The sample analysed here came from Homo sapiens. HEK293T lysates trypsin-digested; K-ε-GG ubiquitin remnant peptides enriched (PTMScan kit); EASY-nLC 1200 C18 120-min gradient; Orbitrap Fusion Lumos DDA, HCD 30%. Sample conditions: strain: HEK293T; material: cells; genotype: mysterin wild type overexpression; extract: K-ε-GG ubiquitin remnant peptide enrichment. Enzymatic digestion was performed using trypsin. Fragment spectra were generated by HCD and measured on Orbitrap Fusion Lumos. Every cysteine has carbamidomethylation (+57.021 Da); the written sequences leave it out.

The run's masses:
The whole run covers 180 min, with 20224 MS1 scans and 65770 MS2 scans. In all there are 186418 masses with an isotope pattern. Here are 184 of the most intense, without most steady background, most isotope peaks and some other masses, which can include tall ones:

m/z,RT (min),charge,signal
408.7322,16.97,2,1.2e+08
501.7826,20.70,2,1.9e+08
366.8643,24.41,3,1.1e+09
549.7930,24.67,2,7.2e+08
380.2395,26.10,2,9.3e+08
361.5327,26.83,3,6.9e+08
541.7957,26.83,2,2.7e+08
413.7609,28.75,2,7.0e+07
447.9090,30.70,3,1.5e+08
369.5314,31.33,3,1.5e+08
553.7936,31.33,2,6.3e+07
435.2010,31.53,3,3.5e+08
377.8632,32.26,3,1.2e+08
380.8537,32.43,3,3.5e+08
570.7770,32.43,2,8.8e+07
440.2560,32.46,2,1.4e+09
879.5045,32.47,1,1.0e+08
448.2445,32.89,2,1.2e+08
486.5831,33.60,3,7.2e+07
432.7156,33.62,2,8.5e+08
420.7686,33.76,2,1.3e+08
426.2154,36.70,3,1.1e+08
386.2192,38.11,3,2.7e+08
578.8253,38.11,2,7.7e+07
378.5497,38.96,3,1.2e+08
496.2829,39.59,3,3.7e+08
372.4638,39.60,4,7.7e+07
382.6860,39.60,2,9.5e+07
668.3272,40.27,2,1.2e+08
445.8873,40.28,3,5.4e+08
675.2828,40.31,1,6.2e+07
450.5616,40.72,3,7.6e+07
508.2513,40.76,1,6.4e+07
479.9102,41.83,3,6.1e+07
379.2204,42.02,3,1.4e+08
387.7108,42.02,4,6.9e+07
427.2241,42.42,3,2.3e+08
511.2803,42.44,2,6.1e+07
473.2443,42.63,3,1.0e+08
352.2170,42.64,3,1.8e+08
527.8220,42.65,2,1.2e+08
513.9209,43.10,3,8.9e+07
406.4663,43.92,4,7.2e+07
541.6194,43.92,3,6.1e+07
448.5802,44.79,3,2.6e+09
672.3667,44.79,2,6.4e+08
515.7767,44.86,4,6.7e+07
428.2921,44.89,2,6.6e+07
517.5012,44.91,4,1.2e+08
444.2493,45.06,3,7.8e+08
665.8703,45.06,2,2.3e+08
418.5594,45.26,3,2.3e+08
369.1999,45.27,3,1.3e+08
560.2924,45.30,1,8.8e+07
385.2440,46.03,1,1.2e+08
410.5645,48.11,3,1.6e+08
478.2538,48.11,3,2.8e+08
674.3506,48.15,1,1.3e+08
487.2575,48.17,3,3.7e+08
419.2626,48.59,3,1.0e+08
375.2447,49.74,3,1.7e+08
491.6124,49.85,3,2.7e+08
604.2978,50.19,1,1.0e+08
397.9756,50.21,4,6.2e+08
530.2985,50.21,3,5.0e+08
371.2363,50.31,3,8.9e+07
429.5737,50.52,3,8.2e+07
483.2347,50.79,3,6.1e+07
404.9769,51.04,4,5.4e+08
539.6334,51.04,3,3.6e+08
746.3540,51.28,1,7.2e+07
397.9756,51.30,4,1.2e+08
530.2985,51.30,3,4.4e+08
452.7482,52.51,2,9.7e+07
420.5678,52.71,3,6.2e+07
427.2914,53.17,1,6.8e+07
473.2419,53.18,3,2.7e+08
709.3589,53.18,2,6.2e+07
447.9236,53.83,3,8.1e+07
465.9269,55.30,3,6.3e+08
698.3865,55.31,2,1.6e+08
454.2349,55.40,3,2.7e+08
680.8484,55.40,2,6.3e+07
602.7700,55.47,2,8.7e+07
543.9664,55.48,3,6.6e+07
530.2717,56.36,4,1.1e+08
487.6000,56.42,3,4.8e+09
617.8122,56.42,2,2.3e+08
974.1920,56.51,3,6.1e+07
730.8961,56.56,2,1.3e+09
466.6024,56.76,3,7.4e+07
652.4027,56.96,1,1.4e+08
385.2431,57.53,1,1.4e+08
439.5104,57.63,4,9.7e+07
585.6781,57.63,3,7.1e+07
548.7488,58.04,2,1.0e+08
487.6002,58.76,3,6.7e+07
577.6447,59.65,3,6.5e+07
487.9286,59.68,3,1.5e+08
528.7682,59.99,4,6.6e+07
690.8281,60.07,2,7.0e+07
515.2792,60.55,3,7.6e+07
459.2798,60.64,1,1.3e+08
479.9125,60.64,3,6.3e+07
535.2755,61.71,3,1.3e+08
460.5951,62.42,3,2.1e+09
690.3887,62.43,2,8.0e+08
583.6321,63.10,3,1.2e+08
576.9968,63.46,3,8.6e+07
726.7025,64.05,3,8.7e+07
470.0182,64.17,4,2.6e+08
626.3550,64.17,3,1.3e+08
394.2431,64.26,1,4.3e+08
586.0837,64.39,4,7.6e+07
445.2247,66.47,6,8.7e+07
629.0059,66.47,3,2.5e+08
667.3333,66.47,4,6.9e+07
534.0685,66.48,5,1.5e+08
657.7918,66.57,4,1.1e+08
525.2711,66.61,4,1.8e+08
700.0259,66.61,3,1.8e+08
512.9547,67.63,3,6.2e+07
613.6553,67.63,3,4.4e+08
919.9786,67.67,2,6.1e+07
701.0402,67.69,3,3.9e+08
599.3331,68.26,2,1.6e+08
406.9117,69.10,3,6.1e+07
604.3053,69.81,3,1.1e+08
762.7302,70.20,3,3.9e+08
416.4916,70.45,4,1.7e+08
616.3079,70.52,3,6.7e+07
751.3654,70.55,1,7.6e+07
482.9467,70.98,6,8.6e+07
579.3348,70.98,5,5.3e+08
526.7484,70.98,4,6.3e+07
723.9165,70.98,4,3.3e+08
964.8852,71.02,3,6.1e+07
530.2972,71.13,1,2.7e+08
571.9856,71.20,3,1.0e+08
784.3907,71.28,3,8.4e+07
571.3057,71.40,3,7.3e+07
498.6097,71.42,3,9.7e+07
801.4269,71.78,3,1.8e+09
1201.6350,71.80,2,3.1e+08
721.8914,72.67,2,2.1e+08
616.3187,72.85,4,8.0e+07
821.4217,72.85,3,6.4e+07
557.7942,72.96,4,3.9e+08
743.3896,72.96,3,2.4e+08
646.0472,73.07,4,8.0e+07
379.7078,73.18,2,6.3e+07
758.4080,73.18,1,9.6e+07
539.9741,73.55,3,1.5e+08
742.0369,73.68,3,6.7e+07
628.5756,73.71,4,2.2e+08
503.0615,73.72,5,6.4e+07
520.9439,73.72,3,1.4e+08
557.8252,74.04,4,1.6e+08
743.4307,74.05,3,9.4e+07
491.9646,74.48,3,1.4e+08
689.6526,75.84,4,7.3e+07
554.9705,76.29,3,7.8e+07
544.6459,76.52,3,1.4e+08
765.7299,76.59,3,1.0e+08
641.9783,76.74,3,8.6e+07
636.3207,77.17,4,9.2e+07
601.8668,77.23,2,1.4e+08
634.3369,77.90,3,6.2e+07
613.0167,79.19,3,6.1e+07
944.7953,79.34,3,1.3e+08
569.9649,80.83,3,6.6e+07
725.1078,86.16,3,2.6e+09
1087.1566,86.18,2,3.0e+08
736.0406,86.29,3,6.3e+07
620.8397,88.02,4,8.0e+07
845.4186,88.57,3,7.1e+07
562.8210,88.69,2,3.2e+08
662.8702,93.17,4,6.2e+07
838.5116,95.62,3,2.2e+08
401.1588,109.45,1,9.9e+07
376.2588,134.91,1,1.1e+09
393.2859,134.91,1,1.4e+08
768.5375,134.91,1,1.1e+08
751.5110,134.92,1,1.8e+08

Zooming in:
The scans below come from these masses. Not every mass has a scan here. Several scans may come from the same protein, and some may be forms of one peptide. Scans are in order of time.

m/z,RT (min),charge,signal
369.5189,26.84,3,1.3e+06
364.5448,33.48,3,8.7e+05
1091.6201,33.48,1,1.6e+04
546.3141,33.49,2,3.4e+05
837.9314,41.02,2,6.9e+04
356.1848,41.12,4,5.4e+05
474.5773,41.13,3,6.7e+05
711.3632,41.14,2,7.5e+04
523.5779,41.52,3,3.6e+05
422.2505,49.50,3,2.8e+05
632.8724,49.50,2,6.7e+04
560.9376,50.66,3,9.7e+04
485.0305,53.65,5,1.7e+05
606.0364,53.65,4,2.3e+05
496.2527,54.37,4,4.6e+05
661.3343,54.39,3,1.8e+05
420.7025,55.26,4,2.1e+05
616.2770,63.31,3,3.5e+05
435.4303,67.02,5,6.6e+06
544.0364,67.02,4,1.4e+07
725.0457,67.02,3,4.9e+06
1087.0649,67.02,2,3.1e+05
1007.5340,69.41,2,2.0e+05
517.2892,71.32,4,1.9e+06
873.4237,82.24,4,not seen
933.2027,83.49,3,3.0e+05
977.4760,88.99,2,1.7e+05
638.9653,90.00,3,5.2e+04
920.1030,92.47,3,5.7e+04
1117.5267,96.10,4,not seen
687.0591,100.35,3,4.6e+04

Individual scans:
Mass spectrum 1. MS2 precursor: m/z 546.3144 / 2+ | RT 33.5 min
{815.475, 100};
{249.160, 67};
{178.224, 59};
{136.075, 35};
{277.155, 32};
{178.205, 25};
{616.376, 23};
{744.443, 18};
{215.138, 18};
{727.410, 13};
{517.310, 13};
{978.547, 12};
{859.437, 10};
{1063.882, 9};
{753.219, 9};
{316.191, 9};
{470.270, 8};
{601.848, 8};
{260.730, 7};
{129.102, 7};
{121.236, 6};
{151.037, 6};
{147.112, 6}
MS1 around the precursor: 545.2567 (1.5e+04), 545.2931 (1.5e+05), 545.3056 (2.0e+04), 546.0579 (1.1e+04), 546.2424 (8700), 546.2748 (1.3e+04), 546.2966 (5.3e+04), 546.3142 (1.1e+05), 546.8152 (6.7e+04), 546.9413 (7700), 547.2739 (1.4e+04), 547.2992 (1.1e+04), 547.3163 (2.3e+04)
Assignment: LYAQVK[GG]QK
Estimated probability: 0.99
Other candidates: n/a
Protein: E3 ubiquitin-protein ligase ARIH1 (ARIH1, Q9Y4X5)
Annotation:
{815.475, 100} <y6>;
{249.160, 67} <a2>;
{178.224, 59} <n/a>;
{136.075, 35} <immonium Y>;
{277.155, 32} <b2>;
{178.205, 25} <n/a>;
{616.376, 23} <y4>;
{744.443, 18} <y5>;
{215.138, 18} <n/a>;
{727.410, 13} <y5-NH3>;
{517.310, 13} <y3>;
{978.547, 12} <y7>;
{859.437, 10} <n/a>;
{1063.882, 9} <n/a>;
{753.219, 9} <n/a>;
{316.191, 9} <n/a>;
{470.270, 8} <int QVK[GG]>;
{601.848, 8} <n/a>;
{260.730, 7} <n/a>;
{129.102, 7} <y1-H2O>;
{121.236, 6} <n/a>;
{151.037, 6} <n/a>;
{147.112, 6} <y1>

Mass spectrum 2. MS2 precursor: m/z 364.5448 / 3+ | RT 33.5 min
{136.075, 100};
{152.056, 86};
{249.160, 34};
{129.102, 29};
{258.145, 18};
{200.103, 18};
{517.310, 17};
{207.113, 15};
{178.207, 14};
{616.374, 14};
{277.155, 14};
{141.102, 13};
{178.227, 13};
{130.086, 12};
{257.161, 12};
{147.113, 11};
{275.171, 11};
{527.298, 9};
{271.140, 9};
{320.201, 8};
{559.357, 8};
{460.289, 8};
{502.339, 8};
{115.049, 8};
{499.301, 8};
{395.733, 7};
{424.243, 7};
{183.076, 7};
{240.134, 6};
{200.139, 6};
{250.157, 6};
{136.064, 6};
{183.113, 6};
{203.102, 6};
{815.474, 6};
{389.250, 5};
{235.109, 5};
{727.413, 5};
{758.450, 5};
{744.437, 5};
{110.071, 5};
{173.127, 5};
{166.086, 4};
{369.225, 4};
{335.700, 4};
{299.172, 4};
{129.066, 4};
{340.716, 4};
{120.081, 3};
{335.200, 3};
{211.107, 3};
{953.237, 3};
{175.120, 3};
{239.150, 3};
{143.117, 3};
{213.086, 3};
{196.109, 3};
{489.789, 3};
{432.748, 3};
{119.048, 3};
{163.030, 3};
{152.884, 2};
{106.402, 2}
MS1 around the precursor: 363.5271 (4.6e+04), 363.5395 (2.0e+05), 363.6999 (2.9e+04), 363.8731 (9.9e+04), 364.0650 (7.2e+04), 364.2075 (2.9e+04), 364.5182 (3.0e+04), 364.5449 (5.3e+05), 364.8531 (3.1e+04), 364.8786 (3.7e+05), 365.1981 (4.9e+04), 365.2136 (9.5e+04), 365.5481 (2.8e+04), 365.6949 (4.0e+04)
The same neutral mass as scan 1, at another charge and at about the same time. Shared peaks include that scan's b2, y1, y3, y4, y5 and y6.
Assignment: LYAQVK[GG]QK
Estimated probability: 0.99
Other candidates: n/a
Protein: E3 ubiquitin-protein ligase ARIH1 (ARIH1, Q9Y4X5)
Annotation:
{136.075, 100} <immonium Y>;
{152.056, 86} <n/a>;
{249.160, 34} <a2>;
{129.102, 29} <y1-H2O>;
{258.145, 18} <y2-NH3>;
{200.103, 18} <n/a>;
{517.310, 17} <y3>;
{207.113, 15} <n/a>;
{178.207, 14} <n/a>;
{616.374, 14} <y4>;
{277.155, 14} <b2>;
{141.102, 13} <n/a>;
{178.227, 13} <n/a>;
{130.086, 12} <y1-NH3>;
{257.161, 12} <y2-H2O>;
{147.113, 11} <y1>;
{275.171, 11} <y2>;
{527.298, 9} <n/a>;
{271.140, 9} <n/a>;
{320.201, 8} <a3>;
{559.357, 8} <n/a>;
{460.289, 8} <n/a>;
{502.339, 8} <n/a>;
{115.049, 8} <n/a>;
{499.301, 8} <y3-H2O>;
{395.733, 7} <n/a>;
{424.243, 7} <n/a>;
{183.076, 7} <n/a>;
{240.134, 6} <n/a>;
{200.139, 6} <n/a>;
{250.157, 6} <n/a>;
{136.064, 6} <n/a>;
{183.113, 6} <n/a>;
{203.102, 6} <n/a>;
{815.474, 6} <y6>;
{389.250, 5} <n/a>;
{235.109, 5} <n/a>;
{727.413, 5} <y5-NH3>;
{758.450, 5} <n/a>;
{744.437, 5} <y5>;
{110.071, 5} <n/a>;
{173.127, 5} <n/a>;
{166.086, 4} <n/a>;
{369.225, 4} <n/a>;
{335.700, 4} <n/a>;
{299.172, 4} <int AQV>;
{129.066, 4} <n/a>;
{340.716, 4} <n/a>;
{120.081, 3} <n/a>;
{335.200, 3} <n/a>;
{211.107, 3} <n/a>;
{953.237, 3} <n/a>;
{175.120, 3} <n/a>;
{239.150, 3} <n/a>;
{143.117, 3} <n/a>;
{213.086, 3} <n/a>;
{196.109, 3} <n/a>;
{489.789, 3} <n/a>;
{432.748, 3} <n/a>;
{119.048, 3} <n/a>;
{163.030, 3} <n/a>;
{152.884, 2} <n/a>;
{106.402, 2} <n/a>

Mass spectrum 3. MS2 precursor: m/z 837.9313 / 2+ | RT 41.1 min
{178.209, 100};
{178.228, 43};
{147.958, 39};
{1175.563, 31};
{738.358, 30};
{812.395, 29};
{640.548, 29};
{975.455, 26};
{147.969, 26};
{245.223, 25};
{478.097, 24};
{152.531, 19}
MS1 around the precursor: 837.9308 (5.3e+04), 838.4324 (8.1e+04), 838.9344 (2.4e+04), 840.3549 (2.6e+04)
Assignment: AVSK[GG]TVYGDQSLHR
Estimated probability: 0.60
Other candidates: another sequence or form 0.40
Protein: OTU domain-containing protein 1 (OTUD1, Q5VV17), if the peptide is right
Annotation:
{178.209, 100} <n/a>;
{178.228, 43} <n/a>;
{147.958, 39} <n/a>;
{1175.563, 31} <y10>;
{738.358, 30} <y6-NH3>;
{812.395, 29} <y7>;
{640.548, 29} <n/a>;
{975.455, 26} <y8>;
{147.969, 26} <n/a>;
{245.223, 25} <n/a>;
{478.097, 24} <n/a>;
{152.531, 19} <n/a>

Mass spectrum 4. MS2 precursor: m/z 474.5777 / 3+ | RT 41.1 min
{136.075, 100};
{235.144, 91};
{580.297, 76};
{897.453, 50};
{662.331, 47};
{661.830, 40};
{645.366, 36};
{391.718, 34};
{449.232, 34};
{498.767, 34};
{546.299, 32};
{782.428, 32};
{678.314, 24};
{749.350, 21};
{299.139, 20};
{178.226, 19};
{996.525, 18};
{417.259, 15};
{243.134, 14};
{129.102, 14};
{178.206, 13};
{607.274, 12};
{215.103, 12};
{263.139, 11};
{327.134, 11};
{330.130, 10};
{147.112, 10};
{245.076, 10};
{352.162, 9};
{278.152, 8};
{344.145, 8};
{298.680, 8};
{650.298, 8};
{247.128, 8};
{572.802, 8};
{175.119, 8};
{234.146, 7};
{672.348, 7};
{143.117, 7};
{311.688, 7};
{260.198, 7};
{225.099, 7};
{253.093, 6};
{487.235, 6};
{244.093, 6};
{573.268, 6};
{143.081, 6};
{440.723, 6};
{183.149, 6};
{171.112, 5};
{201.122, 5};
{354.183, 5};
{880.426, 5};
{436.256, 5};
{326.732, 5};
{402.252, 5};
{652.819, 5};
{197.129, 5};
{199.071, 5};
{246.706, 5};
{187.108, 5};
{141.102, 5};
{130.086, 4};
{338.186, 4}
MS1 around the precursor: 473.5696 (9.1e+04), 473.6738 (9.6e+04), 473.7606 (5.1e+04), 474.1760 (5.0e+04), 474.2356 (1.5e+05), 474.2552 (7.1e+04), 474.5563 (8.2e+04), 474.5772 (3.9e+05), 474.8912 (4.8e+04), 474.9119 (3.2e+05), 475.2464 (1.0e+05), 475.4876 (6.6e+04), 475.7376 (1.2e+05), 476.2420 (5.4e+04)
Assignment: VYYVDHVEK[GG]R
Estimated probability: 0.99
Other candidates: n/a
Protein: E3 ubiquitin-protein ligase Itchy homolog (ITCH, Q96J02)
Annotation:
{136.075, 100} <immonium Y>;
{235.144, 91} <a2>;
{580.297, 76} <y8++>;
{897.453, 50} <y6>;
{662.331, 47} <y9++ isotope>;
{661.830, 40} <y9++>;
{645.366, 36} <y4>;
{391.718, 34} <y5++>;
{449.232, 34} <y6++>;
{498.767, 34} <y7++>;
{546.299, 32} <y3>;
{782.428, 32} <y5>;
{678.314, 24} <n/a>;
{749.350, 21} <n/a>;
{299.139, 20} <int YY-CO>;
{178.226, 19} <n/a>;
{996.525, 18} <y7>;
{417.259, 15} <y2>;
{243.134, 14} <n/a>;
{129.102, 14} <n/a>;
{178.206, 13} <n/a>;
{607.274, 12} <n/a>;
{215.103, 12} <int VD>;
{263.139, 11} <b2>;
{327.134, 11} <int YY>;
{330.130, 10} <n/a>;
{147.112, 10} <n/a>;
{245.076, 10} <n/a>;
{352.162, 9} <int VDH>;
{278.152, 8} <n/a>;
{344.145, 8} <n/a>;
{298.680, 8} <n/a>;
{650.298, 8} <n/a>;
{247.128, 8} <n/a>;
{572.802, 8} <n/a>;
{175.119, 8} <y1>;
{234.146, 7} <n/a>;
{672.348, 7} <n/a>;
{143.117, 7} <n/a>;
{311.688, 7} <n/a>;
{260.198, 7} <n/a>;
{225.099, 7} <int DH-CO>;
{253.093, 6} <int DH>;
{487.235, 6} <n/a>;
{244.093, 6} <n/a>;
{573.268, 6} <n/a>;
{143.081, 6} <n/a>;
{440.723, 6} <y6-NH3++>;
{183.149, 6} <n/a>;
{171.112, 5} <n/a>;
{201.122, 5} <n/a>;
{354.183, 5} <n/a>;
{880.426, 5} <y6-NH3>;
{436.256, 5} <n/a>;
{326.732, 5} <n/a>;
{402.252, 5} <n/a>;
{652.819, 5} <y9-H2O++>;
{197.129, 5} <n/a>;
{199.071, 5} <n/a>;
{246.706, 5} <n/a>;
{187.108, 5} <int VD-CO>;
{141.102, 5} <n/a>;
{130.086, 4} <n/a>;
{338.186, 4} <n/a>

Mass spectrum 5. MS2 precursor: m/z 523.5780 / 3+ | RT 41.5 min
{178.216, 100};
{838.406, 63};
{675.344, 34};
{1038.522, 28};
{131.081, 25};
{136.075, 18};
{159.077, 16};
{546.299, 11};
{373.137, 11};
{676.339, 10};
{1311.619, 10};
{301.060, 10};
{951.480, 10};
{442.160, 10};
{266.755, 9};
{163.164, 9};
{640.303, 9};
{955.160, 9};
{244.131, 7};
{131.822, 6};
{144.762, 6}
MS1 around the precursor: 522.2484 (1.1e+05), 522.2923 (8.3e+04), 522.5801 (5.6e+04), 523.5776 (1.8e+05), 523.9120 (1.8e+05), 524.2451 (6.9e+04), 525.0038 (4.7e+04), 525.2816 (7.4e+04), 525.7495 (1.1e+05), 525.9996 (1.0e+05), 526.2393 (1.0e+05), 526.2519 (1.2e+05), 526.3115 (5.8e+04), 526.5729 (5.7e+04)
Assignment: SADEQSIYEK[GG]ER
Estimated probability: 0.99
Other candidates: n/a
Protein: SWI/SNF-related matrix-associated actin-dependent regulator of chromatin subfamily A containing DEAD/H box 1 (SMARCAD1, Q9H4L7)
Annotation:
{178.216, 100} <n/a>;
{838.406, 63} <y5>;
{675.344, 34} <y4>;
{1038.522, 28} <y7>;
{131.081, 25} <a2>;
{136.075, 18} <immonium Y>;
{159.077, 16} <b2>;
{546.299, 11} <y3>;
{373.137, 11} <int DEQ>;
{676.339, 10} <n/a>;
{1311.619, 10} <n/a>;
{301.060, 10} <n/a>;
{951.480, 10} <n/a>;
{442.160, 10} <n/a>;
{266.755, 9} <n/a>;
{163.164, 9} <n/a>;
{640.303, 9} <n/a>;
{955.160, 9} <n/a>;
{244.131, 7} <n/a>;
{131.822, 6} <n/a>;
{144.762, 6} <n/a>

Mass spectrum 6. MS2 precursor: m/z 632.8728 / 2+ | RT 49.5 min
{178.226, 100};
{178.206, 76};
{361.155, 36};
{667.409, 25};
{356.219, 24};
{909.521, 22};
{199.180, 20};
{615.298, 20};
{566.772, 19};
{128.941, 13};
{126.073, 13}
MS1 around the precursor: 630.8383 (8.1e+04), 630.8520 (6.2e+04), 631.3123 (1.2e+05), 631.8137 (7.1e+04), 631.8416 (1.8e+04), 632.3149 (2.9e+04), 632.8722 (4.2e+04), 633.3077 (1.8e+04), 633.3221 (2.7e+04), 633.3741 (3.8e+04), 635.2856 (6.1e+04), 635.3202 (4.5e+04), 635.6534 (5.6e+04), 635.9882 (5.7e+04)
Assignment: LLELEK[GG]HIR
Estimated probability: 0.90
Other candidates: n/a
Protein: 3-keto-steroid reductase/17-beta-hydroxysteroid dehydrogenase 7 (HSD17B7, P56937)
Annotation:
{178.226, 100} <n/a>;
{178.206, 76} <n/a>;
{361.155, 36} <n/a>;
{667.409, 25} <y4>;
{356.219, 24} <b3>;
{909.521, 22} <y6>;
{199.180, 20} <a2>;
{615.298, 20} <n/a>;
{566.772, 19} <n/a>;
{128.941, 13} <n/a>;
{126.073, 13} <n/a>

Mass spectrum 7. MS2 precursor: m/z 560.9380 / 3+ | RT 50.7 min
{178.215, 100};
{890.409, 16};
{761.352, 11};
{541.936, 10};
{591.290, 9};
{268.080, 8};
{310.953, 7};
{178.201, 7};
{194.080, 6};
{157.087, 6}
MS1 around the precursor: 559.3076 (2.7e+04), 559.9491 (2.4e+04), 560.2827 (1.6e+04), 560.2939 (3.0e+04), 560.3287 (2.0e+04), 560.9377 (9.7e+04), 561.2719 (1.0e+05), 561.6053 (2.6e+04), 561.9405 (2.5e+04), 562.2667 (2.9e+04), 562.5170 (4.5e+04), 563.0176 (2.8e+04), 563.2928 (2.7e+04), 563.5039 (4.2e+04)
Assignment: K[GG]SNFSLEDFQHSK
Estimated probability: 0.90
Other candidates: n/a
Protein: 3-keto-steroid reductase/17-beta-hydroxysteroid dehydrogenase 7 (HSD17B7, P56937)
Annotation:
{178.215, 100} <n/a>;
{890.409, 16} <y7>;
{761.352, 11} <y6>;
{541.936, 10} <n/a>;
{591.290, 9} <b4>;
{268.080, 8} <n/a>;
{310.953, 7} <n/a>;
{178.201, 7} <n/a>;
{194.080, 6} <n/a>;
{157.087, 6} <n/a>

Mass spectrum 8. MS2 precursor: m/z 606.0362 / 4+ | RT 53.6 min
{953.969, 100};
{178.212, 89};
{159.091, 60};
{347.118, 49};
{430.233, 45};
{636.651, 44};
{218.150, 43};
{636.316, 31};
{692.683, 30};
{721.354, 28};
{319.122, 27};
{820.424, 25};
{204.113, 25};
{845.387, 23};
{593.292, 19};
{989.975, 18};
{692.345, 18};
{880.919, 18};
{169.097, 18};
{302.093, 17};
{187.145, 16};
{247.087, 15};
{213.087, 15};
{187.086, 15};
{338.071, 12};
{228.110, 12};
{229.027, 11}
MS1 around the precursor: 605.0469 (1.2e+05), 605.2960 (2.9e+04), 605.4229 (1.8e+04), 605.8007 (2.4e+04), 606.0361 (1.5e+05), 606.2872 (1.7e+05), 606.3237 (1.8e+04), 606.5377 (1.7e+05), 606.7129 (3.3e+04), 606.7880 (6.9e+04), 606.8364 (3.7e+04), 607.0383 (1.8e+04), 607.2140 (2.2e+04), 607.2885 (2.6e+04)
Assignment: WCPAPDCHHVVK[GG]VQYPDAK
Estimated probability: 0.90
Other candidates: n/a
Protein: E3 ubiquitin-protein ligase ARIH1 (ARIH1, Q9Y4X5)
Annotation:
{953.969, 100} <y15++>;
{178.212, 89} <n/a>;
{159.091, 60} <immonium W>;
{347.118, 49} <b2>;
{430.233, 45} <y4>;
{636.651, 44} <y15+++ isotope>;
{218.150, 43} <y2>;
{636.316, 31} <y15+++>;
{692.683, 30} <y17+++ isotope>;
{721.354, 28} <y6>;
{319.122, 27} <a2>;
{820.424, 25} <y7>;
{204.113, 25} <n/a>;
{845.387, 23} <n/a>;
{593.292, 19} <y5>;
{989.975, 18} <n/a>;
{692.345, 18} <y17+++>;
{880.919, 18} <n/a>;
{169.097, 18} <int PA>;
{302.093, 17} <n/a>;
{187.145, 16} <n/a>;
{247.087, 15} <n/a>;
{213.087, 15} <int PD>;
{187.086, 15} <n/a>;
{338.071, 12} <n/a>;
{228.110, 12} <n/a>;
{229.027, 11} <n/a>

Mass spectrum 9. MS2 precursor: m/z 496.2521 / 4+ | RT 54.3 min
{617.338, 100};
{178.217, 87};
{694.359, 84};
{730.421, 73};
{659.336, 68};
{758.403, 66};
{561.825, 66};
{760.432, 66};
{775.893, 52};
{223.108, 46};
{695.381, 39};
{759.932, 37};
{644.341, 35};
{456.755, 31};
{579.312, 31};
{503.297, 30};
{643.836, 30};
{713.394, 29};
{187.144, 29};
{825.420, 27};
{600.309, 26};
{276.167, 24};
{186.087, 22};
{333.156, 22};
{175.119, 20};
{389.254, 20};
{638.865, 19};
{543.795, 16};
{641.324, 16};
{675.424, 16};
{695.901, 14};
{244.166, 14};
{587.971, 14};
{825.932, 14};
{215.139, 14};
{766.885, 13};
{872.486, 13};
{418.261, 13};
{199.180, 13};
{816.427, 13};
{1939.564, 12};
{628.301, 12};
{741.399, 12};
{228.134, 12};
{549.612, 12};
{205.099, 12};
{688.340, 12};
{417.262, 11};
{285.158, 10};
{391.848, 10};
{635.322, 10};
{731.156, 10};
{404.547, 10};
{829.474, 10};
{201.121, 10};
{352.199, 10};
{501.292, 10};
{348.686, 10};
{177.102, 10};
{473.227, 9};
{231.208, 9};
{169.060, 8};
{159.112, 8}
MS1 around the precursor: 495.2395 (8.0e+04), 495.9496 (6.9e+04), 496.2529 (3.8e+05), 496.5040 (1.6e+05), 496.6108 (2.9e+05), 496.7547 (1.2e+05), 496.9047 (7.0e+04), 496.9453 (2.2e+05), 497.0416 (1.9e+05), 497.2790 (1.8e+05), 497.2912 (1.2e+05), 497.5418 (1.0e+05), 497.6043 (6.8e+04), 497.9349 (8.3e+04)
Assignment: FGQVYTEAK[GG]RPPGFDR
Estimated probability: 0.99
Other candidates: n/a
Protein: Dolichyl-diphosphooligosaccharide--protein glycosyltransferase subunit STT3A (STT3A, P46977)
Annotation:
{617.338, 100} <n/a>;
{178.217, 87} <n/a>;
{694.359, 84} <y11++>;
{730.421, 73} <n/a>;
{659.336, 68} <n/a>;
{758.403, 66} <n/a>;
{561.825, 66} <n/a>;
{760.432, 66} <n/a>;
{775.893, 52} <y12++>;
{223.108, 46} <n/a>;
{695.381, 39} <n/a>;
{759.932, 37} <n/a>;
{644.341, 35} <y10++ isotope>;
{456.755, 31} <n/a>;
{579.312, 31} <y9++>;
{503.297, 30} <n/a>;
{643.836, 30} <y10++>;
{713.394, 29} <n/a>;
{187.144, 29} <n/a>;
{825.420, 27} <y13++>;
{600.309, 26} <n/a>;
{276.167, 24} <n/a>;
{186.087, 22} <n/a>;
{333.156, 22} <b3>;
{175.119, 20} <y1>;
{389.254, 20} <n/a>;
{638.865, 19} <n/a>;
{543.795, 16} <y8++>;
{641.324, 16} <n/a>;
{675.424, 16} <n/a>;
{695.901, 14} <n/a>;
{244.166, 14} <n/a>;
{587.971, 14} <n/a>;
{825.932, 14} <n/a>;
{215.139, 14} <n/a>;
{766.885, 13} <y12-H2O++>;
{872.486, 13} <n/a>;
{418.261, 13} <n/a>;
{199.180, 13} <n/a>;
{816.427, 13} <y13-H2O++>;
{1939.564, 12} <n/a>;
{628.301, 12} <n/a>;
{741.399, 12} <n/a>;
{228.134, 12} <n/a>;
{549.612, 12} <n/a>;
{205.099, 12} <b2>;
{688.340, 12} <y6>;
{417.262, 11} <n/a>;
{285.158, 10} <int GQV>;
{391.848, 10} <n/a>;
{635.322, 10} <y10-NH3++>;
{731.156, 10} <n/a>;
{404.547, 10} <n/a>;
{829.474, 10} <n/a>;
{201.121, 10} <n/a>;
{352.199, 10} <n/a>;
{501.292, 10} <n/a>;
{348.686, 10} <n/a>;
{177.102, 10} <a2>;
{473.227, 9} <n/a>;
{231.208, 9} <n/a>;
{169.060, 8} <n/a>;
{159.112, 8} <n/a>

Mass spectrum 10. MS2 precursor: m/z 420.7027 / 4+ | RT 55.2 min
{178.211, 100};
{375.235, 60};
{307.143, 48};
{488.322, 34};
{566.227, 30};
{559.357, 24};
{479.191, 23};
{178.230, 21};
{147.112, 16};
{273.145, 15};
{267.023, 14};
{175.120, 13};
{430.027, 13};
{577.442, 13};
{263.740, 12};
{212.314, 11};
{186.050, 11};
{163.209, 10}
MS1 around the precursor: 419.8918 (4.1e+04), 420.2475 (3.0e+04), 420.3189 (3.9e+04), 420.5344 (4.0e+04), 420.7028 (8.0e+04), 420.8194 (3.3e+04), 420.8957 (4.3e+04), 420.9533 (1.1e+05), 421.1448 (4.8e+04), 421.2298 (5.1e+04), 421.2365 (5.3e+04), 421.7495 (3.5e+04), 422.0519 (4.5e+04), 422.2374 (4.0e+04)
Assignment: EK[GG]LMHLFTSGDCK
Estimated probability: 0.90
Other candidates: n/a
Protein: Gem-associated protein 6 (GEMIN6, Q8WXD5)
Annotation:
{178.211, 100} <n/a>;
{375.235, 60} <n/a>;
{307.143, 48} <y2>;
{488.322, 34} <n/a>;
{566.227, 30} <y5>;
{559.357, 24} <n/a>;
{479.191, 23} <y4>;
{178.230, 21} <n/a>;
{147.112, 16} <y1>;
{273.145, 15} <n/a>;
{267.023, 14} <n/a>;
{175.120, 13} <n/a>;
{430.027, 13} <n/a>;
{577.442, 13} <n/a>;
{263.740, 12} <n/a>;
{212.314, 11} <n/a>;
{186.050, 11} <n/a>;
{163.209, 10} <n/a>

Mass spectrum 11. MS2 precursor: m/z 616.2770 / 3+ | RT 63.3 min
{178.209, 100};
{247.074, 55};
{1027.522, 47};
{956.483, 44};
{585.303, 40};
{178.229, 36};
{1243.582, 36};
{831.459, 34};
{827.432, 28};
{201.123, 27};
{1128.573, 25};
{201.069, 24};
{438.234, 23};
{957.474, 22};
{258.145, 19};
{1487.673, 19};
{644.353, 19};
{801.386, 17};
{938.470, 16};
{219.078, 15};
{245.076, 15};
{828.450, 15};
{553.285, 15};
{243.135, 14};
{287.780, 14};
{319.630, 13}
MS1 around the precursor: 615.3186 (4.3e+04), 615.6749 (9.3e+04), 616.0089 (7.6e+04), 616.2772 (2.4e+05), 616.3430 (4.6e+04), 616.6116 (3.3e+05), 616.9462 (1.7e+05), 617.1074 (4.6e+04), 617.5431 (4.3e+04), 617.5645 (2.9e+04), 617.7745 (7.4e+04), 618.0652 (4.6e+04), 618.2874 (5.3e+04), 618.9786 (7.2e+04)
Assignment: MDLDEDTAEK[GG]FYQK
Estimated probability: 0.99
Other candidates: n/a
Protein: 3-keto-steroid reductase/17-beta-hydroxysteroid dehydrogenase 7 (HSD17B7, P56937)
Annotation:
{178.209, 100} <n/a>;
{247.074, 55} <b2>;
{1027.522, 47} <y7>;
{956.483, 44} <y6>;
{585.303, 40} <y4>;
{178.229, 36} <n/a>;
{1243.582, 36} <y9>;
{831.459, 34} <n/a>;
{827.432, 28} <y5>;
{201.123, 27} <n/a>;
{1128.573, 25} <y8>;
{201.069, 24} <n/a>;
{438.234, 23} <y3>;
{957.474, 22} <n/a>;
{258.145, 19} <y2-NH3>;
{1487.673, 19} <y11>;
{644.353, 19} <n/a>;
{801.386, 17} <n/a>;
{938.470, 16} <y6-H2O>;
{219.078, 15} <a2>;
{245.076, 15} <int DE>;
{828.450, 15} <n/a>;
{553.285, 15} <n/a>;
{243.135, 14} <n/a>;
{287.780, 14} <n/a>;
{319.630, 13} <n/a>

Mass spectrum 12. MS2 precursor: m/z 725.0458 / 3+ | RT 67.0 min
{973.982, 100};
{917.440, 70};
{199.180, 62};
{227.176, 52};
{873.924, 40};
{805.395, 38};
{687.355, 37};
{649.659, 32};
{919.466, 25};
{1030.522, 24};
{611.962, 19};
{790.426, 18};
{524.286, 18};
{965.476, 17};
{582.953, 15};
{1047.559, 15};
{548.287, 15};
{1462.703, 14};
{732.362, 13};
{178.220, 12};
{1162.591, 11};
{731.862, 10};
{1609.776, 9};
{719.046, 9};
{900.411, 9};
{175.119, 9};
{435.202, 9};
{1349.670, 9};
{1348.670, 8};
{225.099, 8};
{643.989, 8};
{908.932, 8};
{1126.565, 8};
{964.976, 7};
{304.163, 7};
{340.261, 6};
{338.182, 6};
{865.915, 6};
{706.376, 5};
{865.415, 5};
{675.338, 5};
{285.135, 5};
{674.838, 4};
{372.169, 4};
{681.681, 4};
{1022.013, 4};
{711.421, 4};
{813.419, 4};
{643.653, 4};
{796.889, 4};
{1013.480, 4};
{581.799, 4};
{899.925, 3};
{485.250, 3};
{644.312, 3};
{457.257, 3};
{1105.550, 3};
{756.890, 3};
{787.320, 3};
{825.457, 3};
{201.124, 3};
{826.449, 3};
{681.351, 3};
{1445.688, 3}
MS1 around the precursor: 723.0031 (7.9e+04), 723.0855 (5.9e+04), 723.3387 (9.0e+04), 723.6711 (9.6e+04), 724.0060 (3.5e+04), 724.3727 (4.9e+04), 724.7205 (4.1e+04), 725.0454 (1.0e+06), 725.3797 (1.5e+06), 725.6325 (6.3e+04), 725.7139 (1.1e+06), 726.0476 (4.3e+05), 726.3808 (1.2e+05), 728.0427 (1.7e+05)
Assignment: ILLSHFNWDKEK[GG]LMER
Estimated probability: 0.99
Other candidates: n/a
Protein: E3 ubiquitin-protein ligase ARIH1 (ARIH1, Q9Y4X5)
Annotation:
{973.982, 100} <y14++>;
{917.440, 70} <y13++>;
{199.180, 62} <a2>;
{227.176, 52} <b2>;
{873.924, 40} <y12++>;
{805.395, 38} <y11++>;
{687.355, 37} <y15+++>;
{649.659, 32} <y14+++>;
{919.466, 25} <y6>;
{1030.522, 24} <y15++>;
{611.962, 19} <y13+++>;
{790.426, 18} <y5>;
{524.286, 18} <y7++>;
{965.476, 17} <y14-NH3++>;
{582.953, 15} <n/a>;
{1047.559, 15} <y7>;
{548.287, 15} <y4>;
{1462.703, 14} <y10>;
{732.362, 13} <y10++ isotope>;
{178.220, 12} <n/a>;
{1162.591, 11} <y8>;
{731.862, 10} <y10++>;
{1609.776, 9} <y11>;
{719.046, 9} <prec-H2O+++>;
{900.411, 9} <n/a>;
{175.119, 9} <y1>;
{435.202, 9} <y3>;
{1349.670, 9} <y9 isotope>;
{1348.670, 8} <y9>;
{225.099, 8} <int SH>;
{643.989, 8} <n/a>;
{908.932, 8} <y13-NH3++>;
{1126.565, 8} <b9>;
{964.976, 7} <y14-H2O++>;
{304.163, 7} <y2>;
{340.261, 6} <b3>;
{338.182, 6} <int LSH>;
{865.915, 6} <y12-NH3++ isotope>;
{706.376, 5} <n/a>;
{865.415, 5} <y12-NH3++>;
{675.338, 5} <y9++ isotope>;
{285.135, 5} <int HF>;
{674.838, 4} <y9++>;
{372.169, 4} <int SHF>;
{681.681, 4} <n/a>;
{1022.013, 4} <y15-NH3++>;
{711.421, 4} <b6>;
{813.419, 4} <b12++>;
{643.653, 4} <n/a>;
{796.889, 4} <y11-NH3++>;
{1013.480, 4} <n/a>;
{581.799, 4} <y8++>;
{899.925, 3} <n/a>;
{485.250, 3} <int LSHF>;
{644.312, 3} <n/a>;
{457.257, 3} <n/a>;
{1105.550, 3} <n/a>;
{756.890, 3} <n/a>;
{787.320, 3} <n/a>;
{825.457, 3} <b7>;
{201.124, 3} <int LS>;
{826.449, 3} <n/a>;
{681.351, 3} <n/a>;
{1445.688, 3} <y10-NH3>

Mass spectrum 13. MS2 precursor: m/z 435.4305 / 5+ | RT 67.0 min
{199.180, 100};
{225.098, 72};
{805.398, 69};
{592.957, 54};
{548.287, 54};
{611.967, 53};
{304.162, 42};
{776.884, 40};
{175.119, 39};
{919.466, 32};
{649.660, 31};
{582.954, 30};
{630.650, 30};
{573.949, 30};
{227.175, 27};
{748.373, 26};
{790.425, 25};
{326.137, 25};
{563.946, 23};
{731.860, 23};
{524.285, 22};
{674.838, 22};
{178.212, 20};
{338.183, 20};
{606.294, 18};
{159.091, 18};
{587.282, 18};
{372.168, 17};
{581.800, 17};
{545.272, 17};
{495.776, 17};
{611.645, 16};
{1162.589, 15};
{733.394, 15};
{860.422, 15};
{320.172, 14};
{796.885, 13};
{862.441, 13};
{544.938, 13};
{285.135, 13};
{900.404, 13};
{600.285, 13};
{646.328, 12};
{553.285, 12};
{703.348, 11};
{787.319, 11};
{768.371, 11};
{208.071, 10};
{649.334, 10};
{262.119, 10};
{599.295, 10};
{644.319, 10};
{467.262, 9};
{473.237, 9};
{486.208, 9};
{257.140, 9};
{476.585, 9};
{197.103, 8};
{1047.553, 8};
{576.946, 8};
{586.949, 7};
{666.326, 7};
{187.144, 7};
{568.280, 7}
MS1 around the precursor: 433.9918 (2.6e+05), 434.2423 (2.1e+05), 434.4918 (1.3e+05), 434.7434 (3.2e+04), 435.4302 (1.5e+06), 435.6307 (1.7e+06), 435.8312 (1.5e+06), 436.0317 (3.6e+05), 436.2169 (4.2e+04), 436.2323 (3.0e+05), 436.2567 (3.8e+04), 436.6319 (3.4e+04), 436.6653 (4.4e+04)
Same neutral mass as scan 12, at another charge and at about the same time. The peaks in common include that scan's y7++, y8, y8++, y9++, y10++, y11++, y13+++ and y14+++.
Assignment: ILLSHFNWDKEK[GG]LMER
Estimated probability: 0.99
Other candidates: n/a
Protein: E3 ubiquitin-protein ligase ARIH1 (ARIH1, Q9Y4X5)
Annotation:
{199.180, 100} <a2>;
{225.098, 72} <int SH>;
{805.398, 69} <y11++>;
{592.957, 54} <n/a>;
{548.287, 54} <y4>;
{611.967, 53} <y13+++>;
{304.162, 42} <y2>;
{776.884, 40} <n/a>;
{175.119, 39} <y1>;
{919.466, 32} <y6>;
{649.660, 31} <y14+++>;
{582.954, 30} <y12+++>;
{630.650, 30} <n/a>;
{573.949, 30} <n/a>;
{227.175, 27} <b2>;
{748.373, 26} <n/a>;
{790.425, 25} <y5>;
{326.137, 25} <n/a>;
{563.946, 23} <n/a>;
{731.860, 23} <y10++>;
{524.285, 22} <y7++>;
{674.838, 22} <y9++>;
{178.212, 20} <n/a>;
{338.183, 20} <int LSH>;
{606.294, 18} <n/a>;
{159.091, 18} <immonium W>;
{587.282, 18} <n/a>;
{372.168, 17} <int SHF>;
{581.800, 17} <y8++>;
{545.272, 17} <n/a>;
{495.776, 17} <n/a>;
{611.645, 16} <n/a>;
{1162.589, 15} <y8>;
{733.394, 15} <n/a>;
{860.422, 15} <n/a>;
{320.172, 14} <int LSH-H2O>;
{796.885, 13} <y11-NH3++>;
{862.441, 13} <n/a>;
{544.938, 13} <n/a>;
{285.135, 13} <int HF>;
{900.404, 13} <n/a>;
{600.285, 13} <n/a>;
{646.328, 12} <n/a>;
{553.285, 12} <n/a>;
{703.348, 11} <n/a>;
{787.319, 11} <n/a>;
{768.371, 11} <n/a>;
{208.071, 10} <n/a>;
{649.334, 10} <n/a>;
{262.119, 10} <int FN>;
{599.295, 10} <n/a>;
{644.319, 10} <n/a>;
{467.262, 9} <n/a>;
{473.237, 9} <n/a>;
{486.208, 9} <int SHFN>;
{257.140, 9} <int HF-CO>;
{476.585, 9} <n/a>;
{197.103, 8} <int SH-CO>;
{1047.553, 8} <y7>;
{576.946, 8} <n/a>;
{586.949, 7} <n/a>;
{666.326, 7} <y9-NH3++>;
{187.144, 7} <n/a>;
{568.280, 7} <n/a>

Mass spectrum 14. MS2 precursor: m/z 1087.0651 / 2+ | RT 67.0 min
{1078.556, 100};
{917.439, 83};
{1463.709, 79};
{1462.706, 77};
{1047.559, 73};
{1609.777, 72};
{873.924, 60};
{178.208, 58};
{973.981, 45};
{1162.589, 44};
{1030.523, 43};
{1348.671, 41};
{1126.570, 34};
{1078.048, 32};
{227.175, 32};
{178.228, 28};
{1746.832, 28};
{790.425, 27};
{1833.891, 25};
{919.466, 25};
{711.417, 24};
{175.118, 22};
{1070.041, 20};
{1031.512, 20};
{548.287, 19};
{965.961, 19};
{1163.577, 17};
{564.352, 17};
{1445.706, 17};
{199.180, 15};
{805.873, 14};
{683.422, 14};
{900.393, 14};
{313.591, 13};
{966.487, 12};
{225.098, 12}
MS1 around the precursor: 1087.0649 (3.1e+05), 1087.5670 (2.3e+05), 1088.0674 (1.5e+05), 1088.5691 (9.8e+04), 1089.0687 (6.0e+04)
Same neutral mass as scan 12, in a different charge state and at about the same time. Shared peaks include that scan's y8, y9, y10, y11, y12++, y13++, y14++ and y15++.
Assignment: ILLSHFNWDKEK[GG]LMER
Estimated probability: 0.98
Other candidates: n/a
Protein: E3 ubiquitin-protein ligase ARIH1 (ARIH1, Q9Y4X5)
Annotation:
{1078.556, 100} <prec-NH3++>;
{917.439, 83} <y13++>;
{1463.709, 79} <y10 isotope>;
{1462.706, 77} <y10>;
{1047.559, 73} <y7>;
{1609.777, 72} <y11>;
{873.924, 60} <y12++>;
{178.208, 58} <n/a>;
{973.981, 45} <y14++>;
{1162.589, 44} <y8>;
{1030.523, 43} <y15++>;
{1348.671, 41} <y9>;
{1126.570, 34} <b9>;
{1078.048, 32} <prec-H2O++>;
{227.175, 32} <b2>;
{178.228, 28} <n/a>;
{1746.832, 28} <y12>;
{790.425, 27} <y5>;
{1833.891, 25} <y13>;
{919.466, 25} <y6>;
{711.417, 24} <b6>;
{175.118, 22} <y1>;
{1070.041, 20} <n/a>;
{1031.512, 20} <n/a>;
{548.287, 19} <y4>;
{965.961, 19} <n/a>;
{1163.577, 17} <n/a>;
{564.352, 17} <b5>;
{1445.706, 17} <n/a>;
{199.180, 15} <a2>;
{805.873, 14} <n/a>;
{683.422, 14} <a6>;
{900.393, 14} <n/a>;
{313.591, 13} <n/a>;
{966.487, 12} <n/a>;
{225.098, 12} <int SH>

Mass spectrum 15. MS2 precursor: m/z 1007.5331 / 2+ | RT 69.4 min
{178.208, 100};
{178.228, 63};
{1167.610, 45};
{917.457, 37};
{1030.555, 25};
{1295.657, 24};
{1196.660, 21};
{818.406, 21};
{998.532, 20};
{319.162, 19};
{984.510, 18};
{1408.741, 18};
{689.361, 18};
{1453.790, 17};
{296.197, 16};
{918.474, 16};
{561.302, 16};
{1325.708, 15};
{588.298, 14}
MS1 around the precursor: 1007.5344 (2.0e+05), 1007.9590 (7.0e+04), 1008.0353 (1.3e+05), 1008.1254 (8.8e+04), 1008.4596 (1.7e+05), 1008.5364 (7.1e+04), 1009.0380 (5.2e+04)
Assignment: ININESAK[GG]IIDLYHEK
Estimated probability: 0.60
Other candidates: another sequence or form 0.40
Protein: Uncharacterized protein KIAA0408 (KIAA0408, Q6ZU52), if the peptide is right
Annotation:
{178.208, 100} <n/a>;
{178.228, 63} <n/a>;
{1167.610, 45} <n/a>;
{917.457, 37} <n/a>;
{1030.555, 25} <y8>;
{1295.657, 24} <n/a>;
{1196.660, 21} <n/a>;
{818.406, 21} <n/a>;
{998.532, 20} <prec-H2O++>;
{319.162, 19} <n/a>;
{984.510, 18} <b8>;
{1408.741, 18} <n/a>;
{689.361, 18} <y5>;
{1453.790, 17} <n/a>;
{296.197, 16} <n/a>;
{918.474, 16} <n/a>;
{561.302, 16} <n/a>;
{1325.708, 15} <b11>;
{588.298, 14} <n/a>

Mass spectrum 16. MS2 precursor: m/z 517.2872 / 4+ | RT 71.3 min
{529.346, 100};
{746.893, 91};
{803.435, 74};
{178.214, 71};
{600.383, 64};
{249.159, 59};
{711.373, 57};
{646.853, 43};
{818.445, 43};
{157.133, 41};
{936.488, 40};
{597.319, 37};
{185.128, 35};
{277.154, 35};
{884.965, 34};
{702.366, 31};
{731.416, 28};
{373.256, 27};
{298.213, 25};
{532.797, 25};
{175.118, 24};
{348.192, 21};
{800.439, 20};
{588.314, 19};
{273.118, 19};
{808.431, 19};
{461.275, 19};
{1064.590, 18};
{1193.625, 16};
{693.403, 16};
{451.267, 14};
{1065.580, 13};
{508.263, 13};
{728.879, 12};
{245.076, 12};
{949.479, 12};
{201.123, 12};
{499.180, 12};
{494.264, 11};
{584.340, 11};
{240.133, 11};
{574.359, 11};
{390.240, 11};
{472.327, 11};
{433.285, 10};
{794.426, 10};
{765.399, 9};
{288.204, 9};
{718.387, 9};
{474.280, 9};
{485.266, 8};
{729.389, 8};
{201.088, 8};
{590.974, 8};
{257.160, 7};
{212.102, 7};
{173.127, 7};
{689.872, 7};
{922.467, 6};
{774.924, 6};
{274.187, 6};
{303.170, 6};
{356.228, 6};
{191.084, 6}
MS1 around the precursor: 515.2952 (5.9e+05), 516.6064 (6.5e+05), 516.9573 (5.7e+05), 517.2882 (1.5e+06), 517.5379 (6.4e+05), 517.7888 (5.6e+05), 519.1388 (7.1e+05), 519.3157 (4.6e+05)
Assignment: LALYLAEVEKQDK[GG]YLR
Estimated probability: 0.99
Other candidates: n/a
Protein: OTU domain-containing protein 1 (OTUD1, Q5VV17)
Annotation:
{529.346, 100} <n/a>;
{746.893, 91} <y11++>;
{803.435, 74} <y12++>;
{178.214, 71} <n/a>;
{600.383, 64} <n/a>;
{249.159, 59} <int LY-CO>;
{711.373, 57} <y10++>;
{646.853, 43} <y9++>;
{818.445, 43} <n/a>;
{157.133, 41} <a2>;
{936.488, 40} <y6>;
{597.319, 37} <y8++>;
{185.128, 35} <b2>;
{277.154, 35} <int LY>;
{884.965, 34} <y13++>;
{702.366, 31} <y10-H2O++>;
{731.416, 28} <n/a>;
{373.256, 27} <n/a>;
{298.213, 25} <b3>;
{532.797, 25} <y7++>;
{175.118, 24} <y1>;
{348.192, 21} <int ALY>;
{800.439, 20} <n/a>;
{588.314, 19} <y8-H2O++>;
{273.118, 19} <n/a>;
{808.431, 19} <y5>;
{461.275, 19} <b4>;
{1064.590, 18} <y7>;
{1193.625, 16} <y8>;
{693.403, 16} <y4>;
{451.267, 14} <y3>;
{1065.580, 13} <n/a>;
{508.263, 13} <n/a>;
{728.879, 12} <n/a>;
{245.076, 12} <n/a>;
{949.479, 12} <n/a>;
{201.123, 12} <n/a>;
{499.180, 12} <n/a>;
{494.264, 11} <n/a>;
{584.340, 11} <n/a>;
{240.133, 11} <n/a>;
{574.359, 11} <b5>;
{390.240, 11} <int LYL>;
{472.327, 11} <n/a>;
{433.285, 10} <n/a>;
{794.426, 10} <y12-H2O++>;
{765.399, 9} <n/a>;
{288.204, 9} <y2>;
{718.387, 9} <n/a>;
{474.280, 9} <n/a>;
{485.266, 8} <n/a>;
{729.389, 8} <n/a>;
{201.088, 8} <int AE>;
{590.974, 8} <n/a>;
{257.160, 7} <int KQ>;
{212.102, 7} <n/a>;
{173.127, 7} <n/a>;
{689.872, 7} <n/a>;
{922.467, 6} <n/a>;
{774.924, 6} <n/a>;
{274.187, 6} <n/a>;
{303.170, 6} <n/a>;
{356.228, 6} <n/a>;
{191.084, 6} <n/a>

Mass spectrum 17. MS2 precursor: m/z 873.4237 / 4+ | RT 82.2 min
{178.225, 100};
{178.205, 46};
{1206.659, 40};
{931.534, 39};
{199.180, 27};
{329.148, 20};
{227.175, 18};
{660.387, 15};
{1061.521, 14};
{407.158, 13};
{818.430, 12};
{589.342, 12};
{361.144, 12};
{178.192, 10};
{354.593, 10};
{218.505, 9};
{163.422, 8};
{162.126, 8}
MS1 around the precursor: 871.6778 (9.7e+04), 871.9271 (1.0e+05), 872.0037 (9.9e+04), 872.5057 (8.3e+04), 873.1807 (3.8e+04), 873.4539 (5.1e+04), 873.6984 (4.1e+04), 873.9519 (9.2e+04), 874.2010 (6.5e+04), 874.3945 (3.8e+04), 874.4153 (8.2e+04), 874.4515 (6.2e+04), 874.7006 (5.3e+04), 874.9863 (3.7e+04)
Assignment: not identified

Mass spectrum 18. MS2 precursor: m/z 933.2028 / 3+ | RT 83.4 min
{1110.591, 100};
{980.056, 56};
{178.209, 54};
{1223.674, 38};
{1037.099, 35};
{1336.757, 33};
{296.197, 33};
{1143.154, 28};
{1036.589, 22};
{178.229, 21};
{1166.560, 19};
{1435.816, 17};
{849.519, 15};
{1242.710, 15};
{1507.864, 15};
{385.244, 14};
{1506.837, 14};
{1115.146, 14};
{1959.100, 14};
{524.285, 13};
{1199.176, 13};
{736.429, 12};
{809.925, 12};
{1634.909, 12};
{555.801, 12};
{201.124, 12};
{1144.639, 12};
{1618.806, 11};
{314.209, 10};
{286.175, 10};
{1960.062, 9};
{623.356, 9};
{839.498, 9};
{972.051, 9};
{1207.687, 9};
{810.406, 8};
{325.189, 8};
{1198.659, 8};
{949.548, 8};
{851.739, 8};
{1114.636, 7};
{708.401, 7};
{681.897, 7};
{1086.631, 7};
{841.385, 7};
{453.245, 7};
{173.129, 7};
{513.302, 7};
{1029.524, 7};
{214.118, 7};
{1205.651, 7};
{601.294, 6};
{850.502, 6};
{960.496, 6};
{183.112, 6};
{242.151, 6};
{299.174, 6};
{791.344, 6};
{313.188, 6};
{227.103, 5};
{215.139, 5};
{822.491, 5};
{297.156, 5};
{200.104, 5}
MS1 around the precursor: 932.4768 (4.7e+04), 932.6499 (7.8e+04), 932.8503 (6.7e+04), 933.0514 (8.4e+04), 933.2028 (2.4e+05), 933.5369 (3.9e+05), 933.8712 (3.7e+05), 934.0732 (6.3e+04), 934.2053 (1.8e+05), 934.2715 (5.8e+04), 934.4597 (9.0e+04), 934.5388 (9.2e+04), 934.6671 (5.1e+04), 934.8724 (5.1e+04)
Assignment: no confident match

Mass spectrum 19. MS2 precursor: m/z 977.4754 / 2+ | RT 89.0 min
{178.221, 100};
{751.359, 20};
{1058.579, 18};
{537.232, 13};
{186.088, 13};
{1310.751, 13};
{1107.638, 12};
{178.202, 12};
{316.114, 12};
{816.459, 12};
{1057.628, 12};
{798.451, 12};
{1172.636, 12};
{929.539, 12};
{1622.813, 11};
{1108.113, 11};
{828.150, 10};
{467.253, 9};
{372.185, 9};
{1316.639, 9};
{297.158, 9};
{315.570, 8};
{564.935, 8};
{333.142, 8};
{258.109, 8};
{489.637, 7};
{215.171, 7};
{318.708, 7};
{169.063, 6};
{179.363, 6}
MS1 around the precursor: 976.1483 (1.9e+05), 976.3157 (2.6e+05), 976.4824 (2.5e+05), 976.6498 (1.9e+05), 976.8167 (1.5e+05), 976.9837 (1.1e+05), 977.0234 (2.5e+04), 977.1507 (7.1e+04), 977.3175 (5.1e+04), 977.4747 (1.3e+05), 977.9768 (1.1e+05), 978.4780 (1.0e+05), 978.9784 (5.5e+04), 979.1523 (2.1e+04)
Assignment: EK[GG]LLFAIEETEGFGQE
Estimated probability: 0.90
Other candidates: n/a
Protein: E3 ubiquitin-protein ligase Itchy homolog (ITCH, Q96J02) (or a close relative)
Annotation:
{178.221, 100} <n/a>;
{751.359, 20} <n/a>;
{1058.579, 18} <b8>;
{537.232, 13} <y5>;
{186.088, 13} <n/a>;
{1310.751, 13} <n/a>;
{1107.638, 12} <n/a>;
{178.202, 12} <n/a>;
{316.114, 12} <y3-NH3>;
{816.459, 12} <b6>;
{1057.628, 12} <n/a>;
{798.451, 12} <b6-H2O>;
{1172.636, 12} <n/a>;
{929.539, 12} <b7>;
{1622.813, 11} <n/a>;
{1108.113, 11} <n/a>;
{828.150, 10} <n/a>;
{467.253, 9} <b3-H2O>;
{372.185, 9} <b2>;
{1316.639, 9} <n/a>;
{297.158, 9} <n/a>;
{315.570, 8} <n/a>;
{564.935, 8} <n/a>;
{333.142, 8} <y3>;
{258.109, 8} <y2-H2O>;
{489.637, 7} <n/a>;
{215.171, 7} <n/a>;
{318.708, 7} <n/a>;
{169.063, 6} <n/a>;
{179.363, 6} <n/a>

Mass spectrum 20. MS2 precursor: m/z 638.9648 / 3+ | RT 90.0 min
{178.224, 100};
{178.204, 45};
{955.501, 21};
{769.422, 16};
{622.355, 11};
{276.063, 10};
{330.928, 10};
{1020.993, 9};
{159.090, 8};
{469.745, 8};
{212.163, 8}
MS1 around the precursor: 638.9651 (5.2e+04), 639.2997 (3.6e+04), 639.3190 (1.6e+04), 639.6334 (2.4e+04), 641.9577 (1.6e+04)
Assignment: DCGNEAAK[GG]WFTNFLK
Estimated probability: 0.90
Other candidates: n/a
Protein: Mitochondrial amidoxime reducing component 2 (MTARC2, Q969Z3)
Annotation:
{178.224, 100} <n/a>;
{178.204, 45} <n/a>;
{955.501, 21} <y7>;
{769.422, 16} <y6>;
{622.355, 11} <y5>;
{276.063, 10} <b2>;
{330.928, 10} <n/a>;
{1020.993, 9} <n/a>;
{159.090, 8} <immonium W>;
{469.745, 8} <y7-NH3++>;
{212.163, 8} <n/a>

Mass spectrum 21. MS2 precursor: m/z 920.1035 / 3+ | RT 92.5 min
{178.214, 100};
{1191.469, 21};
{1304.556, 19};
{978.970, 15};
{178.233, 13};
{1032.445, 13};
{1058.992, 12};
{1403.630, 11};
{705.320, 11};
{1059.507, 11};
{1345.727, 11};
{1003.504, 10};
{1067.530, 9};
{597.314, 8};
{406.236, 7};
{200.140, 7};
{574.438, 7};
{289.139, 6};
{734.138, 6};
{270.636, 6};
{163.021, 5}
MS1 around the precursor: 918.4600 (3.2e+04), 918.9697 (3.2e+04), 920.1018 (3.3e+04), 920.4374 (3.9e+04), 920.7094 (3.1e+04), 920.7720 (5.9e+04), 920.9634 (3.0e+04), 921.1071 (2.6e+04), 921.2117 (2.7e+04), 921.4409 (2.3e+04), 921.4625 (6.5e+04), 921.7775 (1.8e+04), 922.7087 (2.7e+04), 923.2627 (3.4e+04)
Assignment: EVNLWCPTLK[GG]VLCYYGSQEER
Estimated probability: 0.90
Other candidates: n/a
Protein: SWI/SNF-related matrix-associated actin-dependent regulator of chromatin subfamily A containing DEAD/H box 1 (SMARCAD1, Q9H4L7)
Annotation:
{178.214, 100} <n/a>;
{1191.469, 21} <y9>;
{1304.556, 19} <y10>;
{978.970, 15} <y15++>;
{178.233, 13} <n/a>;
{1032.445, 13} <n/a>;
{1058.992, 12} <y16++>;
{1403.630, 11} <y11>;
{705.320, 11} <y6>;
{1059.507, 11} <n/a>;
{1345.727, 11} <n/a>;
{1003.504, 10} <n/a>;
{1067.530, 9} <n/a>;
{597.314, 8} <n/a>;
{406.236, 7} <n/a>;
{200.140, 7} <n/a>;
{574.438, 7} <n/a>;
{289.139, 6} <n/a>;
{734.138, 6} <n/a>;
{270.636, 6} <n/a>;
{163.021, 5} <n/a>

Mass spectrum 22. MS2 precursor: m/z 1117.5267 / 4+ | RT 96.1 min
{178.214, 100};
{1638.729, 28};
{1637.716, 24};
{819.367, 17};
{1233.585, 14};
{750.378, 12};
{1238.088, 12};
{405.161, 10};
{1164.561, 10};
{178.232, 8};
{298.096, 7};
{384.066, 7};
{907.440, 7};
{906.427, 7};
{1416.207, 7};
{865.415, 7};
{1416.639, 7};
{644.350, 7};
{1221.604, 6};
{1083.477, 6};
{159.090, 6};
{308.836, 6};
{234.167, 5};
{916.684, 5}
Assignment: HCLPTLADAK[GG]GLQDTGGTVNYFWGIPFCPDGVDPNQYTK
Estimated probability: 0.60
Other candidates: another sequence or form 0.40
Protein: BRCA1-A complex subunit RAP80 (UIMC1, Q96RL1), if the peptide is right
Annotation:
{178.214, 100} <n/a>;
{1638.729, 28} <y14 isotope>;
{1637.716, 24} <y14>;
{819.367, 17} <y14++>;
{1233.585, 14} <y11>;
{750.378, 12} <y6>;
{1238.088, 12} <n/a>;
{405.161, 10} <int PFC>;
{1164.561, 10} <n/a>;
{178.232, 8} <n/a>;
{298.096, 7} <b2>;
{384.066, 7} <n/a>;
{907.440, 7} <n/a>;
{906.427, 7} <b24+++>;
{1416.207, 7} <n/a>;
{865.415, 7} <y7>;
{1416.639, 7} <n/a>;
{644.350, 7} <n/a>;
{1221.604, 6} <b10>;
{1083.477, 6} <n/a>;
{159.090, 6} <immonium W>;
{308.836, 6} <n/a>;
{234.167, 5} <n/a>;
{916.684, 5} <n/a>

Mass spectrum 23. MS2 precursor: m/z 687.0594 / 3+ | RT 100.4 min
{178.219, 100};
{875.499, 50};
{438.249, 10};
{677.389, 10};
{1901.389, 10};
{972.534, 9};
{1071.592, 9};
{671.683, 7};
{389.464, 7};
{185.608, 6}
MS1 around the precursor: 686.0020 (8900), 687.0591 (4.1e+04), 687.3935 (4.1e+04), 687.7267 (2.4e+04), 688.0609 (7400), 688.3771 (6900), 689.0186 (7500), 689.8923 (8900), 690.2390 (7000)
Assignment: LGMDLTK[GG]VVLPTFILER
Estimated probability: 0.90
Other candidates: n/a
Protein: Oxysterol-binding protein-related protein 9 (OSBPL9, Q96SU4)
Annotation:
{178.219, 100} <n/a>;
{875.499, 50} <y7>;
{438.249, 10} <y7++>;
{677.389, 10} <y5>;
{1901.389, 10} <n/a>;
{972.534, 9} <b8>;
{1071.592, 9} <b9>;
{671.683, 7} <n/a>;
{389.464, 7} <n/a>;
{185.608, 6} <n/a>

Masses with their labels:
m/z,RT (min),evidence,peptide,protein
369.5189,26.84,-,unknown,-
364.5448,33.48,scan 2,LYAQVK[GG]QK,ARIH1
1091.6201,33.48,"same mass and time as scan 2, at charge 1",LYAQVK[GG]QK,ARIH1
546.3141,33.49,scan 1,LYAQVK[GG]QK,ARIH1
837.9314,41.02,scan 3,AVSK[GG]TVYGDQSLHR (uncertain),"OTUD1, if the peptide is right"
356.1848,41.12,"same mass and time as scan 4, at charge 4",VYYVDHVEK[GG]R,ITCH
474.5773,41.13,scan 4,VYYVDHVEK[GG]R,ITCH
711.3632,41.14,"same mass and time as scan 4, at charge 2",VYYVDHVEK[GG]R,ITCH
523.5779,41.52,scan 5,SADEQSIYEK[GG]ER,SMARCAD1
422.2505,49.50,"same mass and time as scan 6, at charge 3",LLELEK[GG]HIR,HSD17B7
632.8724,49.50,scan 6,LLELEK[GG]HIR,HSD17B7
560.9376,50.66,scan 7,K[GG]SNFSLEDFQHSK,HSD17B7
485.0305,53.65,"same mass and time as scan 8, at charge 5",WCPAPDCHHVVK[GG]VQYPDAK,ARIH1
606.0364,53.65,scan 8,WCPAPDCHHVVK[GG]VQYPDAK,ARIH1
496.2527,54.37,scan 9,FGQVYTEAK[GG]RPPGFDR,STT3A
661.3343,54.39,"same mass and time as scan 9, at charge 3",FGQVYTEAK[GG]RPPGFDR,STT3A
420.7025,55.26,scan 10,EK[GG]LMHLFTSGDCK,GEMIN6
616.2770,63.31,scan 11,MDLDEDTAEK[GG]FYQK,HSD17B7
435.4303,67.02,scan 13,ILLSHFNWDKEK[GG]LMER,ARIH1
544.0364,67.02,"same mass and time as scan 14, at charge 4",ILLSHFNWDKEK[GG]LMER,ARIH1
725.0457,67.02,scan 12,ILLSHFNWDKEK[GG]LMER,ARIH1
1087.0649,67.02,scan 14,ILLSHFNWDKEK[GG]LMER,ARIH1
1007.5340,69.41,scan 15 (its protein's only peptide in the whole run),ININESAK[GG]IIDLYHEK (uncertain),"KIAA0408, if the peptide is right (rests on one peptide)"
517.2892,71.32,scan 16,LALYLAEVEKQDK[GG]YLR,OTUD1
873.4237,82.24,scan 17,unknown,-
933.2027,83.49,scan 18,unknown,-
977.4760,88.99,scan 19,EK[GG]LLFAIEETEGFGQE,ITCH (or a close relative)
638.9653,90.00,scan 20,DCGNEAAK[GG]WFTNFLK,MTARC2
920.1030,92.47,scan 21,EVNLWCPTLK[GG]VLCYYGSQEER,SMARCAD1
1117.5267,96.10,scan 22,HCLPTLADAK[GG]GLQDTGGTVNYFWGIPFCPDGVDPNQYTK (uncertain),"UIMC1, if the peptide is right"
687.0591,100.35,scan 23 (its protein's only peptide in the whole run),LGMDLTK[GG]VVLPTFILER,OSBPL9 (rests on one peptide)

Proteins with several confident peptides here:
- Scans 1, 2, 8, 12, 13 and 14: 3 peptides of E3 ubiquitin-protein ligase ARIH1 (ARIH1, Q9Y4X5). These scans cover residues 133-148, 275-293 and 434-441 of its 557 residues.
- Scans 4 and 19: 2 peptides of E3 ubiquitin-protein ligase Itchy homolog (ITCH, Q96J02). These scans cover residues 342-351 and 888-903 of its 903 residues. 1 of the peptides could also come from a close relative.
- Scans 5 and 21: 2 peptides of SWI/SNF-related matrix-associated actin-dependent regulator of chromatin subfamily A containing DEAD/H box 1 (SMARCAD1, Q9H4L7). These scans cover residues 563-583 and 696-707 of its 1026 residues.
- Scans 6, 7 and 11: 3 peptides of 3-keto-steroid reductase/17-beta-hydroxysteroid dehydrogenase 7 (HSD17B7, P56937). These scans cover residues 176-188 and 302-324 of its 341 residues.